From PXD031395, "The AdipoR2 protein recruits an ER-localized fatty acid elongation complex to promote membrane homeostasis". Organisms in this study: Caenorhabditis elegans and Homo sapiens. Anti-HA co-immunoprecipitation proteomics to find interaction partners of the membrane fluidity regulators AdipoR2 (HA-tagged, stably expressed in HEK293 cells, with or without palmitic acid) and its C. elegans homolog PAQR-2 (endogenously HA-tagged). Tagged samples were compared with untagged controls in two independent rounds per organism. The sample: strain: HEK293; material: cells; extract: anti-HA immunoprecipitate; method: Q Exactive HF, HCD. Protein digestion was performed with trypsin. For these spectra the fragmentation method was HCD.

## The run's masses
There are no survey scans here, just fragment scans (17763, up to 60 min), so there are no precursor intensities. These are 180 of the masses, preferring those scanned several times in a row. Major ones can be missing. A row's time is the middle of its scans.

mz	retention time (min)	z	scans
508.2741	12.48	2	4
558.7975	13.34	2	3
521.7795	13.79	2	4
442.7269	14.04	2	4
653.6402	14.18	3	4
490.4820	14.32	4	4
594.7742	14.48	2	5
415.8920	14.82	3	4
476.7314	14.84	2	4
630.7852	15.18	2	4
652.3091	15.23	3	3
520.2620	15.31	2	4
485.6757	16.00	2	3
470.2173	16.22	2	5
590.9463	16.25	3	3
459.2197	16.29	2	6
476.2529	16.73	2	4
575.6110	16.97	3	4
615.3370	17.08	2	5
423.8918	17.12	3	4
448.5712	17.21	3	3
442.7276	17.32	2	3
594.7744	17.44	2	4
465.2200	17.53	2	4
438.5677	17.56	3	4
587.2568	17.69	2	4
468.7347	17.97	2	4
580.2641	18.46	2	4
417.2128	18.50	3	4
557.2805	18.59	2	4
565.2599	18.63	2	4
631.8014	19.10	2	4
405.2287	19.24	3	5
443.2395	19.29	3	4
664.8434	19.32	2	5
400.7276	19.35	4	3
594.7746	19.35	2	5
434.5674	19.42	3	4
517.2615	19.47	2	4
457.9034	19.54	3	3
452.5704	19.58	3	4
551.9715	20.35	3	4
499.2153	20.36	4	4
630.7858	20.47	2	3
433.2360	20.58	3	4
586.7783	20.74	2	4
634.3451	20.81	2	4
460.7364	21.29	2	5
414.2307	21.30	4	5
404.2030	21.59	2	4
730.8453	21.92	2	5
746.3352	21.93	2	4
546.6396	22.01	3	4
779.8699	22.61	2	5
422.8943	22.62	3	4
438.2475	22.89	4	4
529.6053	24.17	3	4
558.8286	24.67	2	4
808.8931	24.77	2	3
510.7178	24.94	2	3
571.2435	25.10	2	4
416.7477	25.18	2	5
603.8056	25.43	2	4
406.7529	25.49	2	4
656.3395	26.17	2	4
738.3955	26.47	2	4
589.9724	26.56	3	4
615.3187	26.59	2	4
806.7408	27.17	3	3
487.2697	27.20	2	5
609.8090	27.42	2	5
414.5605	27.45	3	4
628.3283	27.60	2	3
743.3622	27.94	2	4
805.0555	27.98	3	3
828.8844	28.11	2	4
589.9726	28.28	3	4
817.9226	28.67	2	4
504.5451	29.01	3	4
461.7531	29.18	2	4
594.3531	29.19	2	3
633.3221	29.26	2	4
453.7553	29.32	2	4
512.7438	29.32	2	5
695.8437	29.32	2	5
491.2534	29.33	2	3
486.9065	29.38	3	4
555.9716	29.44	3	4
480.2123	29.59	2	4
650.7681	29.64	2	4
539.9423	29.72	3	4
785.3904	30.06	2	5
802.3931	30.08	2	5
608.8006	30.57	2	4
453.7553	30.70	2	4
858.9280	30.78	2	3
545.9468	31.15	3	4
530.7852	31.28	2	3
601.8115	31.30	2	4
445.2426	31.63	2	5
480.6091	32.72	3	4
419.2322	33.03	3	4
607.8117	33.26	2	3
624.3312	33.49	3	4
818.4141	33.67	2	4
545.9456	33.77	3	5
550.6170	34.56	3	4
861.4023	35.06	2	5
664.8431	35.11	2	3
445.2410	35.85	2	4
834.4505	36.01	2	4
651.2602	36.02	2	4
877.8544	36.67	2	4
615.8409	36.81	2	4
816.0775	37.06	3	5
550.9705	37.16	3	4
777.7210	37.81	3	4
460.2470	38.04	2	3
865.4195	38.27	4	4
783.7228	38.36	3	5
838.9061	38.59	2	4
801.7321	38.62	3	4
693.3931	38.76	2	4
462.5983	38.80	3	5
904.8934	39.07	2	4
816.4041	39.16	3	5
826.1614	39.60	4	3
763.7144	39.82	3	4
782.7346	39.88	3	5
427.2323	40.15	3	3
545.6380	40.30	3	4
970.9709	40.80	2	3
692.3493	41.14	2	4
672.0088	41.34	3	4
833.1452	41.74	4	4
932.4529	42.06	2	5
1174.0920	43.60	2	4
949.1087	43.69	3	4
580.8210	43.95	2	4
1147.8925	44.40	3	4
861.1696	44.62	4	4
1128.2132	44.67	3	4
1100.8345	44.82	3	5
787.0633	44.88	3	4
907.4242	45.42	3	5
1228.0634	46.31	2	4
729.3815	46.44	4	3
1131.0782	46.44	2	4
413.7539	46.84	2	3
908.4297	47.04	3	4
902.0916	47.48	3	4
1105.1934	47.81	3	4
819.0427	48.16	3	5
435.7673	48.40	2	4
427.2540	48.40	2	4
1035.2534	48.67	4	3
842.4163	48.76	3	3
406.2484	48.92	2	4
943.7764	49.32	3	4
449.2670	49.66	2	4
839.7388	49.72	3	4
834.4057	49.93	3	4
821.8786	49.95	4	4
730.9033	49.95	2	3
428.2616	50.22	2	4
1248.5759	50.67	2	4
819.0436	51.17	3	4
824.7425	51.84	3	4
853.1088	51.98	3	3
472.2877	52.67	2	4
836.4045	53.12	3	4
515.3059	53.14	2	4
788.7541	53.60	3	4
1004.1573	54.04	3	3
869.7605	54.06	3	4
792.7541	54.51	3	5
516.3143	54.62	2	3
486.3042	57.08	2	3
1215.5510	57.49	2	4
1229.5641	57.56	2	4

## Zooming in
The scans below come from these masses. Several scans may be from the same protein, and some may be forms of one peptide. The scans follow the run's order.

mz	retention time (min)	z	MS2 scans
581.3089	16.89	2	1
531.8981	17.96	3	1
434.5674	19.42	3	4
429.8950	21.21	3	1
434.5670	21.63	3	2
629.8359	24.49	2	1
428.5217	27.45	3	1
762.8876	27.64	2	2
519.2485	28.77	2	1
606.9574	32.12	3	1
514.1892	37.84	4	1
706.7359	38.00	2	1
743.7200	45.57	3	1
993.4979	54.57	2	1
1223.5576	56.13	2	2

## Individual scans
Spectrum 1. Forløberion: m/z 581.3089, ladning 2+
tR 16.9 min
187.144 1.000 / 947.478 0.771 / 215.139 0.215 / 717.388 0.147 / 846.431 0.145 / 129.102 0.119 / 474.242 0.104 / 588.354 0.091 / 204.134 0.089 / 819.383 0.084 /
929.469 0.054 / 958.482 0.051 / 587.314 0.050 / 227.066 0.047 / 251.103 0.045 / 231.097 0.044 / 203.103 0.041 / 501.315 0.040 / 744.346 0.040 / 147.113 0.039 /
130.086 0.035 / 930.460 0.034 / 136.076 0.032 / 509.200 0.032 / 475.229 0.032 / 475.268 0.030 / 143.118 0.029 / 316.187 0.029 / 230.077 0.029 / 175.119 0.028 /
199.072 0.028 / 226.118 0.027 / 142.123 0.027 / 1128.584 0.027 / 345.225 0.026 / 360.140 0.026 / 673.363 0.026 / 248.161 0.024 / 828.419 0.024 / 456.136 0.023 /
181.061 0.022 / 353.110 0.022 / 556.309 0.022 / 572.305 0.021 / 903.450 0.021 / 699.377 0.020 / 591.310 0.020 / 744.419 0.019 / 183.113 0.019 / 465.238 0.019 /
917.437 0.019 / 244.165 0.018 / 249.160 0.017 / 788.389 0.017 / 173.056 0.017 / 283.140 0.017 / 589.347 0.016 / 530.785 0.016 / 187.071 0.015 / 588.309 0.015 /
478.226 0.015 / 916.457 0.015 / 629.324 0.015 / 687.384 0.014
Interpreted peaks: y1 +K (147.113); y2 +G (204.134); y4 +RD (475.268); y6 +EI (717.388); y7 +E (846.431); y8 +T (947.478); y8++ (474.242); y9++ +I (530.785); b2 +TI (215.139); b3 +T (316.187); b8 (958.482); y1-H2O (129.102); y1-NH3 (130.086); y6-H2O (699.377); y7-H2O (828.419); y8-H2O (929.469); y8-NH3 (930.460); y8-H2O++ (465.238); a2 (187.144); prec-H2O++ (572.305); int(DG) (173.056); int(TE-CO) (203.103); int(TE) (231.097); int(TEE) (360.140)
Candidate sequences:
1. TITEEIRDGK [0.99]

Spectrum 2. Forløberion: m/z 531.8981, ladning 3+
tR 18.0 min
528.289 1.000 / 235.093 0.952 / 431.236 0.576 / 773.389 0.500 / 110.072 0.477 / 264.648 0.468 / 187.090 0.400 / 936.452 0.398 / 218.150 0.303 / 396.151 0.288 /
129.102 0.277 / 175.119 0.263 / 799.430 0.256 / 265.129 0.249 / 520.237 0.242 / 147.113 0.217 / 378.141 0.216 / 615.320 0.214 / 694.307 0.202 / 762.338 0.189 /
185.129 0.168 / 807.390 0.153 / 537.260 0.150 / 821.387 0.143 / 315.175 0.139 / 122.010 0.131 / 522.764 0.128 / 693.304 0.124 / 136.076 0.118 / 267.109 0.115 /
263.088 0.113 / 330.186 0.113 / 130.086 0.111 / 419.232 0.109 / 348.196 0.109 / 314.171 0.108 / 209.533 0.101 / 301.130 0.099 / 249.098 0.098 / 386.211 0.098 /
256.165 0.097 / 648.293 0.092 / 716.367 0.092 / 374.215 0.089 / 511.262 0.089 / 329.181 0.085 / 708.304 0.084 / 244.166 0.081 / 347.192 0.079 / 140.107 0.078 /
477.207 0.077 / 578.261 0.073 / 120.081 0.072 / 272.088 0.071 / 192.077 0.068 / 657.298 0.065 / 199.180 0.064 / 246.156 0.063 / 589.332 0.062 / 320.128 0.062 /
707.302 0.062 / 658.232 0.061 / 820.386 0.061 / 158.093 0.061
Interpreted peaks: y1 +R (175.119); y2 +A (246.156); y3 +Q (374.215); y4 +G (431.236); y5 +P (528.289); y5++ (264.648); y6 +S (615.320); y7 +T (716.367); y8 +G (773.389); y9 +Y (936.452); y10++ +H (537.260); b2 +C[Methylthio]L (263.088); b5 +EEH (658.232); y1-NH3 (158.093); y5-NH3 (511.262); y12-H2O++ (657.298); a1 (122.010); a2 (235.093); int(EH-H2O) (249.098); int(EH) (267.109); int(HY) (301.130); int(EEH-H2O) (378.141); int(EEH) (396.151); immonium H (110.072); immonium Y (136.076)
Candidate sequences:
1. C[Methylthio]LEEHYGTSPGQAR [0.99]

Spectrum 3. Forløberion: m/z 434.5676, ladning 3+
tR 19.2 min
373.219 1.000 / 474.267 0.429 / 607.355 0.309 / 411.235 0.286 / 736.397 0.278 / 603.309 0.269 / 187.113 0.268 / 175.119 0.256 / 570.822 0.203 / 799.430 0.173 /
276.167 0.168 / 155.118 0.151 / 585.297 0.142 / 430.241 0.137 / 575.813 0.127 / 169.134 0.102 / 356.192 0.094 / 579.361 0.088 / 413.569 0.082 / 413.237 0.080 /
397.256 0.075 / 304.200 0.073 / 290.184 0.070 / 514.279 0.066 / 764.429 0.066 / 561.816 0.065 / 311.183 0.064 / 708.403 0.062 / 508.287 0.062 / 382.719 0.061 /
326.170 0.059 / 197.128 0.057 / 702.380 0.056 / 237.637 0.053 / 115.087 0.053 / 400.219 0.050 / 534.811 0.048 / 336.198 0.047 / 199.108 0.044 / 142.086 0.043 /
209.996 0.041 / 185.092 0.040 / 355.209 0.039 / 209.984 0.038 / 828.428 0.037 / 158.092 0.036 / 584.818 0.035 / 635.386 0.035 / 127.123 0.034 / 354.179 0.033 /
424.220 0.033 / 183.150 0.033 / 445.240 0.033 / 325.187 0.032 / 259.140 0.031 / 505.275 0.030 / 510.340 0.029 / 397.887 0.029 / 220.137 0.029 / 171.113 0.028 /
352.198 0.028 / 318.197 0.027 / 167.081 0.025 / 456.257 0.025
Interpreted peaks: y1 +R (175.119); y2 +T (276.167); y3 +P (373.219); y3++ (187.113); y4 +T (474.267); y4++ (237.637); y5 +E (603.309); b2 +SP (185.092); b4 +KS (400.219); b7 +R[Methyl]EE (828.428); y1-NH3 (158.092); y2-NH3 (259.140); y3-H2O (355.209); y3-NH3 (356.192); y4-H2O (456.257); y5-H2O (585.297); b2-H2O (167.081); int(TP-CO) (171.113); int(TP) (199.108)
Candidate sequences:
1. SPKSR[Methyl]EETPTR [0.50]
2. SPKSRE[Methyl]ETPTR [0.20]
3. SPK[Methyl]SREETPTR [0.15]
Positional isomers that this scan does not fully resolve.

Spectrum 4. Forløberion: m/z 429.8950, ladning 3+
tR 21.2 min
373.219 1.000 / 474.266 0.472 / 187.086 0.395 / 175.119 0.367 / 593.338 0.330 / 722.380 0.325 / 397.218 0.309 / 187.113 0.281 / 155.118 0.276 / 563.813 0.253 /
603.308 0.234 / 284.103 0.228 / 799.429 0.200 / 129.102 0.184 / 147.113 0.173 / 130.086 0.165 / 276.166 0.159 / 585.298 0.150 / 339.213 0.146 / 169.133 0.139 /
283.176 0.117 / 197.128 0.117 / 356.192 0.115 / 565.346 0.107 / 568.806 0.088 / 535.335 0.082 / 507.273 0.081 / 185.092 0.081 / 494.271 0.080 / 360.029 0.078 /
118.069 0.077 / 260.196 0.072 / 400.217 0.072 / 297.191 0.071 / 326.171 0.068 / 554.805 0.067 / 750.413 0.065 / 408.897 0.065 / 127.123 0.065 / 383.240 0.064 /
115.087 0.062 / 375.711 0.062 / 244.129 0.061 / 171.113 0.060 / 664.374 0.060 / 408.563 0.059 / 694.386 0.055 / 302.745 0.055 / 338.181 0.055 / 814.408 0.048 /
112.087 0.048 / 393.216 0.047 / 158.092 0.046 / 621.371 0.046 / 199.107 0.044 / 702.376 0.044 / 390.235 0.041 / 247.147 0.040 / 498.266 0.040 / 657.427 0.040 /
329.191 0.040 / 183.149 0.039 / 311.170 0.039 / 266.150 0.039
Interpreted peaks: y1 +R (175.119); y2 +T (276.166); y3 +P (373.219); y3++ (187.113); y4 +T (474.266); y5 +E (603.308); b2 +SP (185.092); b4 +KS (400.217); b7 +REE (814.408); y1-NH3 (158.092); y3-NH3 (356.192); y5-H2O (585.298); immonium R-NH3 (112.087)
Candidate sequences:
1. SPKSREETPTR [0.99]

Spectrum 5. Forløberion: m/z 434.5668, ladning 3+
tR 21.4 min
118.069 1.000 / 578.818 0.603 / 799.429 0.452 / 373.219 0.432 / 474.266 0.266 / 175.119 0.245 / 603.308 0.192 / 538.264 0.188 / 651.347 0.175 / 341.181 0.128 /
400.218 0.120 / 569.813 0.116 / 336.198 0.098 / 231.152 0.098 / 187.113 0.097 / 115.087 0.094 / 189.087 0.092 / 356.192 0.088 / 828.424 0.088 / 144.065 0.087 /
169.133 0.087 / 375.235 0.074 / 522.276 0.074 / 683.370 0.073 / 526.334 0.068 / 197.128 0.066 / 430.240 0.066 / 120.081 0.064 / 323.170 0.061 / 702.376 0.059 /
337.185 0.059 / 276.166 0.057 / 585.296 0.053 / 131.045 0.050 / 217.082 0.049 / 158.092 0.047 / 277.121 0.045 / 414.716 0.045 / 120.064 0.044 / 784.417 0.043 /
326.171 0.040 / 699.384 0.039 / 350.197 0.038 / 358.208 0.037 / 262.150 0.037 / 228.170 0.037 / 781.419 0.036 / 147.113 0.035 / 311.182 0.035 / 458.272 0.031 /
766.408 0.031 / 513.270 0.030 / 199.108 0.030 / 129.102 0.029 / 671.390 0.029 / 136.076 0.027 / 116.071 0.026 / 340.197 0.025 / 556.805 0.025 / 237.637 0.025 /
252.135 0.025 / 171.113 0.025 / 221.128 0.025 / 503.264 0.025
Interpreted peaks: y1 +R (175.119); y2 +T (276.166); y3 +P (373.219); y3++ (187.113); y4 +T (474.266); y4++ (237.637); y5 +E (603.308); b4 (400.218); b6 +R[Methyl]E (699.384); b6++ (350.197); b7 +E (828.424); b7++ (414.716); y1-NH3 (158.092); y3-NH3 (356.192); y5-H2O (585.296); prec++ (651.347)
Candidate sequences:
1. SPKSR[Methyl]EETPTR [0.40]
2. SPK[Methyl]SREETPTR [0.20]
3. SPKSRE[Methyl]ETPTR [0.15]
Positional isomers that this scan does not fully resolve.

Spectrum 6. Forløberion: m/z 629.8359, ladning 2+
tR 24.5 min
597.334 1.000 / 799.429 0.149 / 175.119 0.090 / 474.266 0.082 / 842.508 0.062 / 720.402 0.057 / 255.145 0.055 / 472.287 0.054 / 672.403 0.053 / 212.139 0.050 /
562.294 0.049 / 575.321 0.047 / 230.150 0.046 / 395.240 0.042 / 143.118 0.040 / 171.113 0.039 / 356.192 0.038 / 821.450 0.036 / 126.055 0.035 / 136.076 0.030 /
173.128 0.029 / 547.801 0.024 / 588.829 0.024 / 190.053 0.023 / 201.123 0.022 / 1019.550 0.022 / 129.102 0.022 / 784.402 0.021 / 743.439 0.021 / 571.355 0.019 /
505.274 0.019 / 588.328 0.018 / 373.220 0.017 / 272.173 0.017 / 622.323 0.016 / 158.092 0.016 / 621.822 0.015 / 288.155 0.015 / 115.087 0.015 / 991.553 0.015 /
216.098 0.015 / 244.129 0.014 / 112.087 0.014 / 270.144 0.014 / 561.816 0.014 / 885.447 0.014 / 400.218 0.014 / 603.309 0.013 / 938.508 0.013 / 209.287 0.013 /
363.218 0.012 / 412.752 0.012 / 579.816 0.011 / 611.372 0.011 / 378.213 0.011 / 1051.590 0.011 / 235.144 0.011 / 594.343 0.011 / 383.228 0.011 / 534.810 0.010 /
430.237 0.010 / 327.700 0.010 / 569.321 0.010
Interpreted peaks: none
Candidate sequences: none found

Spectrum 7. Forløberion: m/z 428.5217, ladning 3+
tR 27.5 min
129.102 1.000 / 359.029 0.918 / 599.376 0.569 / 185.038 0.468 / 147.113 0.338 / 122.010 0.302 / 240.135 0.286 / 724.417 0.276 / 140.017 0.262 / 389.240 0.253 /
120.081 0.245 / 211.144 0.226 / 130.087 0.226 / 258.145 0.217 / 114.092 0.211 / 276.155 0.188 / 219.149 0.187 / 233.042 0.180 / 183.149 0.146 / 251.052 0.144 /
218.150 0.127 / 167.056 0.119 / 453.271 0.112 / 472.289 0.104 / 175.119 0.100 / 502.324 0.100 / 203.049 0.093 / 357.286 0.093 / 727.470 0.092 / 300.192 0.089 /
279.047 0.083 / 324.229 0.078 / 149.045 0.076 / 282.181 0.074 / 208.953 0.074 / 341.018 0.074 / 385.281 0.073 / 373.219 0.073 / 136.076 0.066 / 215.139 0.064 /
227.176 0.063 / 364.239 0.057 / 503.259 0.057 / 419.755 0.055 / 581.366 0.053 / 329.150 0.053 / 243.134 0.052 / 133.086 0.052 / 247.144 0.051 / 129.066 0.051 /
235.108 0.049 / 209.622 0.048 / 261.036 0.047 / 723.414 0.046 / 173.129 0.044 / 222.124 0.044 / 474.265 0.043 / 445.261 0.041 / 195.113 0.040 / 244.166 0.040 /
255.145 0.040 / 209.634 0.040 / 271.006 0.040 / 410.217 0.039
Interpreted peaks: y1 +K (147.113); y2 +E (276.155); y3 +L (389.240); y4 +L (502.324); y5 +P (599.376); y5++ (300.192); y6 +K (727.470); y6++ (364.239); y8++ +C[Methylthio]E (503.259); b2 +EC[Methylthio] (279.047); y1-H2O (129.102); y1-NH3 (130.087); y2-H2O (258.145); y5-H2O (581.366); y7-H2O++ (419.755); b2-H2O (261.036); a2 (251.052); int(PLL) (324.229); int(PLLE) (453.271)
Candidate sequences:
1. EC[Methylthio]C[Methylthio]EKPLLEK [0.99]

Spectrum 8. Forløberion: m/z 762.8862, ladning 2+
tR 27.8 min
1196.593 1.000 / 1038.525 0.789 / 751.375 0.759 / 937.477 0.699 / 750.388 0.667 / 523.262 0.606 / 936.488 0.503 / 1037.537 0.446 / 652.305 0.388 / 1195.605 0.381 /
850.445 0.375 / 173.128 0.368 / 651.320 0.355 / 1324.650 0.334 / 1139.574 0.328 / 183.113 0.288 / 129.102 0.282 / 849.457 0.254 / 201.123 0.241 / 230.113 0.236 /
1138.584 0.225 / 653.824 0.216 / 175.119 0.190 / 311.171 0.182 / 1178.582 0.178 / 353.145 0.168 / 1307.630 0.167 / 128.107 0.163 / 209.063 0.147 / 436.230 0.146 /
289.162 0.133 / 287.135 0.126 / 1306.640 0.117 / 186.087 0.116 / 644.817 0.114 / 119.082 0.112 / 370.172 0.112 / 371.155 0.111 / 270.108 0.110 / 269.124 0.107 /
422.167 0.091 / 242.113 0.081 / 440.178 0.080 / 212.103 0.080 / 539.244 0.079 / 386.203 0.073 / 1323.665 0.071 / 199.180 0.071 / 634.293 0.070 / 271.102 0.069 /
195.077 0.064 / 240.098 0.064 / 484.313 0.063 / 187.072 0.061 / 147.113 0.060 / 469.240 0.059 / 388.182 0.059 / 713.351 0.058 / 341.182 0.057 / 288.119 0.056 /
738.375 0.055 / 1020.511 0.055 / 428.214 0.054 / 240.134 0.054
Interpreted peaks: y1 +R (175.119); y2 +N (289.162); y3 +F (436.230); y4 +S (523.262); y5 +Q[Deamidated] (652.305); y6 +V (751.375); y7 +V (850.445); y8 +S (937.477); y8++ (469.240); y9 +T (1038.525); y10 +T (1139.574); y11 +G (1196.593); y12 +Q (1324.650); y13++ +T (713.351); b2 +VT (201.123); b4 +QG (386.203); y5-H2O (634.293); y9-H2O (1020.511); y11-H2O (1178.582); y12-H2O (1306.640); y12-NH3 (1307.630); y12-H2O++ (653.824); b2-H2O (183.113); b3-H2O (311.171); a2 (173.128); int(QG) (186.087); int(TQ-H2O) (212.103); int(TQ) (230.113); int(TQG-H2O) (269.124); int(TQG) (287.135); int(TQGT) (388.182)
Candidate sequences:
1. VTQGTTSVVQ[Deamidated]SFNR [0.75]

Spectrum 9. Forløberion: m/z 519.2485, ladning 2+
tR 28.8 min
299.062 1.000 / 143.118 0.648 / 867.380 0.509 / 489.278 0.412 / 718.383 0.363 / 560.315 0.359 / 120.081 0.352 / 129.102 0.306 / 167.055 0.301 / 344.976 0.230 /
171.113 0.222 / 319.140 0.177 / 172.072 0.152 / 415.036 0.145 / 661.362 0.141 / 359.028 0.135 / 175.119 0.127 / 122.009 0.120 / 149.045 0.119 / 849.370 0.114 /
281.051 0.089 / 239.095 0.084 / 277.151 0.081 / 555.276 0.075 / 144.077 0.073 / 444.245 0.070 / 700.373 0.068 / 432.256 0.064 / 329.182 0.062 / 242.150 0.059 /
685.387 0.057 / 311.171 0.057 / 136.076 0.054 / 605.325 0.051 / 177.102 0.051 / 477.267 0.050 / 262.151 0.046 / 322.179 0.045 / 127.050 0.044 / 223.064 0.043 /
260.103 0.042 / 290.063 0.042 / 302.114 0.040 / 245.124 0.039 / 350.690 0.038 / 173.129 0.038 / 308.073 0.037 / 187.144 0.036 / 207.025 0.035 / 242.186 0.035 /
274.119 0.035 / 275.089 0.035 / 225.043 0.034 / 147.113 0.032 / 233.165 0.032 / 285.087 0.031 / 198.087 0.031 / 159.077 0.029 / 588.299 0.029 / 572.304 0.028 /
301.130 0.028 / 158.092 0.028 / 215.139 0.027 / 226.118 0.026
Interpreted peaks: y1 +R (175.119); y2 +S (262.151); y4 +GI (432.256); y5 +G (489.278); y6 +A (560.315); y7 +T (661.362); y8 +G (718.383); y9 +C[Methylthio] (867.380); b2 +GL (171.113); y1-NH3 (158.092); y2-NH3 (245.124); y7-H2O++ (322.179); y8-H2O (700.373); y8-H2O++ (350.690); y9-H2O (849.370); a2 (143.118); int(GT) (159.077); int(C[Methylthio]G) (207.025); int(C[Methylthio]GT-H2O) (290.063); int(C[Methylthio]GT) (308.073)
Candidate sequences:
1. GLC[Methylthio]GTAGGISR [0.99]

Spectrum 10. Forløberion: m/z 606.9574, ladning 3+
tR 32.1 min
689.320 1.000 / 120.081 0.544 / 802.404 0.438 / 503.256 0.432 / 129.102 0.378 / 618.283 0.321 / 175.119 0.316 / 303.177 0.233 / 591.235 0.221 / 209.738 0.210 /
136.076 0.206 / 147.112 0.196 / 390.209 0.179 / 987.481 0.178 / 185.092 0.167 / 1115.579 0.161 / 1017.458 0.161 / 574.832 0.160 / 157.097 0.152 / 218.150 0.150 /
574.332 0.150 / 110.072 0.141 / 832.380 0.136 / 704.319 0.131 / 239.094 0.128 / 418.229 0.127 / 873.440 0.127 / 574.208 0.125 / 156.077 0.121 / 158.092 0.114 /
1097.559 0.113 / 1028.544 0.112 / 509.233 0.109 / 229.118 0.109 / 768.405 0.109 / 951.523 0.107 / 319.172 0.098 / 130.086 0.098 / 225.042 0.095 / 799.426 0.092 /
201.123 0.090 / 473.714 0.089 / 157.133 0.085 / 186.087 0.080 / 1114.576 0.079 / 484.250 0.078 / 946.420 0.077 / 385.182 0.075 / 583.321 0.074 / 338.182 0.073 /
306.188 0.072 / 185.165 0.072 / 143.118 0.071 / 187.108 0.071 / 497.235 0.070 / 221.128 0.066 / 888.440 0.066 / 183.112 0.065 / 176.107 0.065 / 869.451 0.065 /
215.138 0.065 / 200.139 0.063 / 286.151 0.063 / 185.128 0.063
Interpreted peaks: y1 +R (175.119); y2 +Q (303.177); y4 +AE (503.256); y5 +D (618.283); y6 +A (689.320); y7 +I (802.404); y8 +A (873.440); y9 +N (987.481); b5 (591.235); b6 +L (704.319); b7 +Q (832.380); b8 +N (946.420); b8++ (473.714); b9 +A (1017.458); b9++ (509.233); y1-NH3 (158.092); y2-NH3 (286.151); b2-H2O++ (120.081); b5-NH3 (574.208); int(AI-CO) (157.133); int(AI) (185.128); int(AN) (186.087)
Candidate sequences:
1. KQC[Methylthio]ANLQNAIADAEQR [0.99]

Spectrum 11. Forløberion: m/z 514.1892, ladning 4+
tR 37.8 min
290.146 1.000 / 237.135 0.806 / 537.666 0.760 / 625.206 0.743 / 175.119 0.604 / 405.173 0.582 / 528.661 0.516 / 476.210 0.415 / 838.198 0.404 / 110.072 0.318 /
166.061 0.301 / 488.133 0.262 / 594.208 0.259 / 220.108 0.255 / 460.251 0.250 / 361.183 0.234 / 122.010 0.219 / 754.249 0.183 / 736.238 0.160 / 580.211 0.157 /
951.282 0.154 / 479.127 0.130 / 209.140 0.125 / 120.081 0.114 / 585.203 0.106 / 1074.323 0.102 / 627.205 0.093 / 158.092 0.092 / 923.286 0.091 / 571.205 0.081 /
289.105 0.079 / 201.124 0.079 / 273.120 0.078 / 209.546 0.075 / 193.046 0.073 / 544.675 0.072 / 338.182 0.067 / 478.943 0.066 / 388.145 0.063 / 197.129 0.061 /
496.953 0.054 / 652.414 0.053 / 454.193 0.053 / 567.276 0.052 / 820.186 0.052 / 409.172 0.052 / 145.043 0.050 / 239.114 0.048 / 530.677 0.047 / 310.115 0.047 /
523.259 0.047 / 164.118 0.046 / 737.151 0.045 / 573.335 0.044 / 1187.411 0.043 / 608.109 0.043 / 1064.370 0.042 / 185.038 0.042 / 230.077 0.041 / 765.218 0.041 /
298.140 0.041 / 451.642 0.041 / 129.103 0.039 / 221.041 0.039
Interpreted peaks: y1 +R (175.119); y2 +D (290.146); y3 +D (405.173); y4 +A (476.210); y5 +C[Methylthio] (625.206); y6 +E (754.249); b2 +VH (237.135); b3 +T (338.182); b6 +EC[Methylthio]C[Methylthio] (765.218); b7++ +H (451.642); b9 +GD (1074.323); b9++ (537.666); b10 +L (1187.411); b10++ (594.208); y1-NH3 (158.092); y2-NH3 (273.120); y3-NH3 (388.145); y6-H2O (736.238); b9-H2O++ (528.661); b10-H2O++ (585.203); a2 (209.140); int(C[Methylthio]A-CO) (193.046); int(C[Methylthio]A) (221.041); int(HT) (239.114); int(HGD) (310.115); immonium H (110.072)
Candidate sequences:
1. VHTEC[Methylthio]C[Methylthio]HGDLLEC[Methylthio]ADDR [0.99]

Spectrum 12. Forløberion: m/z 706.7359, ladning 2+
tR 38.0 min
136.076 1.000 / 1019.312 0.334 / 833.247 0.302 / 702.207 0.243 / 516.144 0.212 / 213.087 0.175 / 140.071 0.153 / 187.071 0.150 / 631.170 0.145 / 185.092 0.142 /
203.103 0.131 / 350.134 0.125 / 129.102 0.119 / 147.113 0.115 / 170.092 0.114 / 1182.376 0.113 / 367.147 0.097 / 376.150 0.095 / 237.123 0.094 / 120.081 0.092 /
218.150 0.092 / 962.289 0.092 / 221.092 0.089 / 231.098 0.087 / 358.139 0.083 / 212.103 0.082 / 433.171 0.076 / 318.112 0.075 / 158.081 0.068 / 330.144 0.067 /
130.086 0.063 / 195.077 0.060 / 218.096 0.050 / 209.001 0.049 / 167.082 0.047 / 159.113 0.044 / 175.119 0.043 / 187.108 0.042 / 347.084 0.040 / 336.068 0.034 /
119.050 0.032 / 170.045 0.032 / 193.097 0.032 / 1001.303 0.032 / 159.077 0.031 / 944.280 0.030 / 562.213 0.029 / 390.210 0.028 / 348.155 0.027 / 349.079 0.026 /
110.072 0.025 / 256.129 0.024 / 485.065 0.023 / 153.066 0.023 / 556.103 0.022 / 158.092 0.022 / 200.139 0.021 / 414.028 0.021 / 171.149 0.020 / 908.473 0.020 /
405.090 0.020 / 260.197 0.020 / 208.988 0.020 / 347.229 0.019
Interpreted peaks: y1 +K (147.113); y2 +A (218.150); y3 +C[Methylthio] (367.147); y4 +C[Methylthio] (516.144); y5 +D (631.170); y6 +A (702.207); y7 +M (833.247); y8 +E (962.289); y9 +G (1019.312); y10 +Y (1182.376); b2 +ET (231.098); y1-H2O (129.102); y1-NH3 (130.086); y2-H2O (200.139); y8-H2O (944.280); y9-H2O (1001.303); b2-H2O (213.087); b3-H2O (376.150); b4-H2O (433.171); b5-H2O (562.213); a2 (203.103); int(GE-CO) (159.077); int(GE) (187.071); int(YG-CO) (193.097); int(YG) (221.092); int(GEM) (318.112); int(ADC[Methylthio]) (336.068); int(YGE) (350.134); int(DC[Methylthio]C[Methylthio]) (414.028); int(ADC[Methylthio]C[Methylthio]) (485.065); immonium Y (136.076)
Candidate sequences:
1. ETYGEMADC[Methylthio]C[Methylthio]AK [0.99]

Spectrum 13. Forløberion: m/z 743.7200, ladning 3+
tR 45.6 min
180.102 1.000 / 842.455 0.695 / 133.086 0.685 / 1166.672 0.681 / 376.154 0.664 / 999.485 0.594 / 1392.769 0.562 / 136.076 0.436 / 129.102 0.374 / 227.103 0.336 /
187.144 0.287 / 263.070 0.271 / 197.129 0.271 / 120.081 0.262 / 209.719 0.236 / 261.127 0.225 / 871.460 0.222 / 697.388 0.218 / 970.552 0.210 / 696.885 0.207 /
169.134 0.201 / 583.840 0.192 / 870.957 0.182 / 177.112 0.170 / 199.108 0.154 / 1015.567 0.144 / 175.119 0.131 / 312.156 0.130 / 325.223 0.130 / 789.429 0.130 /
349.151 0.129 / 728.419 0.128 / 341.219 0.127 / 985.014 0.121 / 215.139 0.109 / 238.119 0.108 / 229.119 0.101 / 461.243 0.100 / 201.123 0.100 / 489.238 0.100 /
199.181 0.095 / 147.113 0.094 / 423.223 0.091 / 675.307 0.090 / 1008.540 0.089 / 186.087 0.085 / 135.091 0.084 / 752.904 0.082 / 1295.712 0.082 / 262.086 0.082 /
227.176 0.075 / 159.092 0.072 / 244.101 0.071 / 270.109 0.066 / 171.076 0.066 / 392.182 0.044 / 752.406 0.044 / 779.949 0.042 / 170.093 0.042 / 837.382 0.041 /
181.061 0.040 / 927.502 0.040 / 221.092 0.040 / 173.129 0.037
Interpreted peaks: y1 +R (175.119); y6 (842.455); y7 +K (970.552); y9 +PV (1166.672); y9++ (583.840); y10 +E (1295.712); y11 +P (1392.769); y11++ (696.885); y13++ +GQ (789.429); y14++ +Y (870.957); y15++ +L (927.502); y16++ +D (985.014); b2 +IM[Oxidation] (261.127); b3 +D (376.154); b4 +L (489.238); b7 +YGQ (837.382); y12-NH3++ (752.406); b2-CH4SO (197.129); b3-CH4SO (312.156); b9-CH4SO (999.485); a4 (461.243); int(PVK) (325.223); int(YGQ) (349.151); int(DLY) (392.182); int(PEPV) (423.223); immonium F (120.081); immonium Y (136.076); y11++ iso1 (697.388); y14++ iso1 (871.460)
Candidate sequences:
1. IM[Oxidation]DLYGQPEPVKPFLFYR [0.99]

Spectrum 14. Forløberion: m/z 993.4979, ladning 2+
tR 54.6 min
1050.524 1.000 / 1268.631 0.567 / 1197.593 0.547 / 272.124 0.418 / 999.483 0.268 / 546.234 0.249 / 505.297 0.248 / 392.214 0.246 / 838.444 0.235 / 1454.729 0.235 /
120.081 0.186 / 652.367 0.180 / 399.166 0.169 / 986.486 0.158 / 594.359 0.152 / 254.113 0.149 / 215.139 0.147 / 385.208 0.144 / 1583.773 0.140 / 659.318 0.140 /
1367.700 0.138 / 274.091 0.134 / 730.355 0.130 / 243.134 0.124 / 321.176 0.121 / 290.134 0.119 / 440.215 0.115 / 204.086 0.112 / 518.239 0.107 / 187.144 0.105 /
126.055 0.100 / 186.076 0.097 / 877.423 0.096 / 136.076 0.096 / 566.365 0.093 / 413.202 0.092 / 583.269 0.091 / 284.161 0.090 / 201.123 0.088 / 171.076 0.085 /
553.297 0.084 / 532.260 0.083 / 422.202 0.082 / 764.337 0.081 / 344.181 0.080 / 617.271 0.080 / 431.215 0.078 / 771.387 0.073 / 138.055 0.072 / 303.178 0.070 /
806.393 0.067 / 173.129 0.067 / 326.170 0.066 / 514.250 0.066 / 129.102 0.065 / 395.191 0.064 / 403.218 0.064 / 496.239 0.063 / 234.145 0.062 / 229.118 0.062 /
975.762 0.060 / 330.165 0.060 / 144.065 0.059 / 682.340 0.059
Interpreted peaks: y2 +SK (234.145); y3 +S (321.176); y4 +A (392.214); y5 +I (505.297); y6 +F (652.367); y7 +W (838.444); y9 +PD (1050.524); y10 +F (1197.593); y11 +A (1268.631); y12 +V (1367.700); y13 +S (1454.729); y14 +E (1583.773); b3 +TST (290.134); b4 +L (403.218); b5 +E (532.260); y1-H2O (129.102); b2-H2O (171.076); b3-H2O (272.124); b4-H2O (385.208); b5-H2O (514.250); b8-H2O (771.387); int(TL-CO) (187.144); int(TL) (215.139); int(LE) (243.134); int(TLE-H2O) (326.170); int(LES) (330.165); int(TLE) (344.181); int(PDW) (399.166); int(STLE) (431.215); int(FPDW) (546.234); int(PDWFI) (659.318); int(PDWFIA) (730.355); immonium F (120.081)
Candidate sequences:
1. TSTLESVAFPDWFIASSK [0.99]

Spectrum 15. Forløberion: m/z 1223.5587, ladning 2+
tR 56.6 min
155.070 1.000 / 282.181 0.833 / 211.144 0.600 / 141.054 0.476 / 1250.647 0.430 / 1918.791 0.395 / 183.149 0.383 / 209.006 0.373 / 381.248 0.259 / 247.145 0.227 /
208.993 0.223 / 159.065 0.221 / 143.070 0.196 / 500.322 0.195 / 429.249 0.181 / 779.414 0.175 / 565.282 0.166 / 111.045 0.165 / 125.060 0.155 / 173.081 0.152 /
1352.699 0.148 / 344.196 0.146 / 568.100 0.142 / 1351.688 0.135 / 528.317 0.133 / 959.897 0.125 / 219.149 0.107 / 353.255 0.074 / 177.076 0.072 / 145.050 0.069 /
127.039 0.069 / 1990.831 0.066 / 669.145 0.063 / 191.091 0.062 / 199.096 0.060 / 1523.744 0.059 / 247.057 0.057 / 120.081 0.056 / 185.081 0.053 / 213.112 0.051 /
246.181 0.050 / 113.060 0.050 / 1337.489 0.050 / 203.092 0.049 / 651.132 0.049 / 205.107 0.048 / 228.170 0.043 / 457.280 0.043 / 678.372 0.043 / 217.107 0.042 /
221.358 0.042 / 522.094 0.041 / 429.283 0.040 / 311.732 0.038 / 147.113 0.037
Interpreted peaks: y1 +K (147.113); y2 +V (246.181); y5 +GC[Methylthio]L (565.282); y6 +L (678.372); y7 +T (779.414); y12 (1250.647); y13 +T (1351.688); y15 +GD (1523.744); y18 +PC[Methylthio]C[Methylthio] (1918.791); y18++ (959.897); b2 +VF (247.145); b3 +P (344.196); b4 +L (457.280); b5 +A (528.317); y2-H2O (228.170); a2 (219.149); a4 (429.283); a5 (500.322); int(PLA) (282.181); int(FPLA) (429.249); int(PC[Methylthio]C[Methylthio]GD) (568.100); int(PC[Methylthio]C[Methylthio]GDT) (669.145); immonium F (120.081); y13 iso1 (1352.699)
Candidate sequences:
1. VFPLAPC[Methylthio]C[Methylthio]GDTPSSTVTLGC[Methylthio]LVK [0.99]

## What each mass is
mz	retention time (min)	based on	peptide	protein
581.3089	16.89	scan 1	TITEEIRDGK	KRT36 (or a close relative), a contaminant
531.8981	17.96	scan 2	C[Methylthio]LEEHYGTSPGQAR	BCAR3
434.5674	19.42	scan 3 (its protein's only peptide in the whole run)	SPKSR[Methyl]EETPTR (site uncertain)	col-64 (rests on one peptide)
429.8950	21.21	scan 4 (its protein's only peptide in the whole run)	SPKSREETPTR	col-64 (rests on one peptide)
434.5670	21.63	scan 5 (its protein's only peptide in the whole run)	SPKSR[Methyl]EETPTR (only a guess)	col-64, if the peptide is right (rests on one peptide)
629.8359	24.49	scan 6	unknown	-
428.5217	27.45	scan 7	EC[Methylthio]C[Methylthio]EKPLLEK	ALB
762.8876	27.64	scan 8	VTQGTTSVVQ[Deamidated]SFNR (uncertain)	-
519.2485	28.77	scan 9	GLC[Methylthio]GTAGGISR	KRT36 (or a close relative), a contaminant
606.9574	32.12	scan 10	KQC[Methylthio]ANLQNAIADAEQR	KRT5 (or a close relative), a contaminant
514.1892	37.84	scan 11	VHTEC[Methylthio]C[Methylthio]HGDLLEC[Methylthio]ADDR	ALB
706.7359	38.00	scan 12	ETYGEMADC[Methylthio]C[Methylthio]AK	ALB
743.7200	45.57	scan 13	IM[Oxidation]DLYGQPEPVKPFLFYR	IL36G
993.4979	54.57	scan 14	TSTLESVAFPDWFIASSK	IL36G
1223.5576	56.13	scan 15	VFPLAPC[Methylthio]C[Methylthio]GDTPSSTVTLGC[Methylthio]LVK	-

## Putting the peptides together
- Scans 1 and 9: 2 peptides of Keratin, type I cuticular Ha6 (KRT36, O76013), a common contaminant. These scans cover residues 17-27 and 445-454 of its 467 residues.
- Scans 7, 11 and 12: 3 peptides of Albumin (ALB, P02768). These scans cover residues 106-117, 265-281 and 301-310 of its 609 residues.
- Scans 13 and 14: 2 peptides of Interleukin-36 gamma (IL36G, Q9NZH8). These scans cover residues 104-121 and 127-144 of its 169 residues.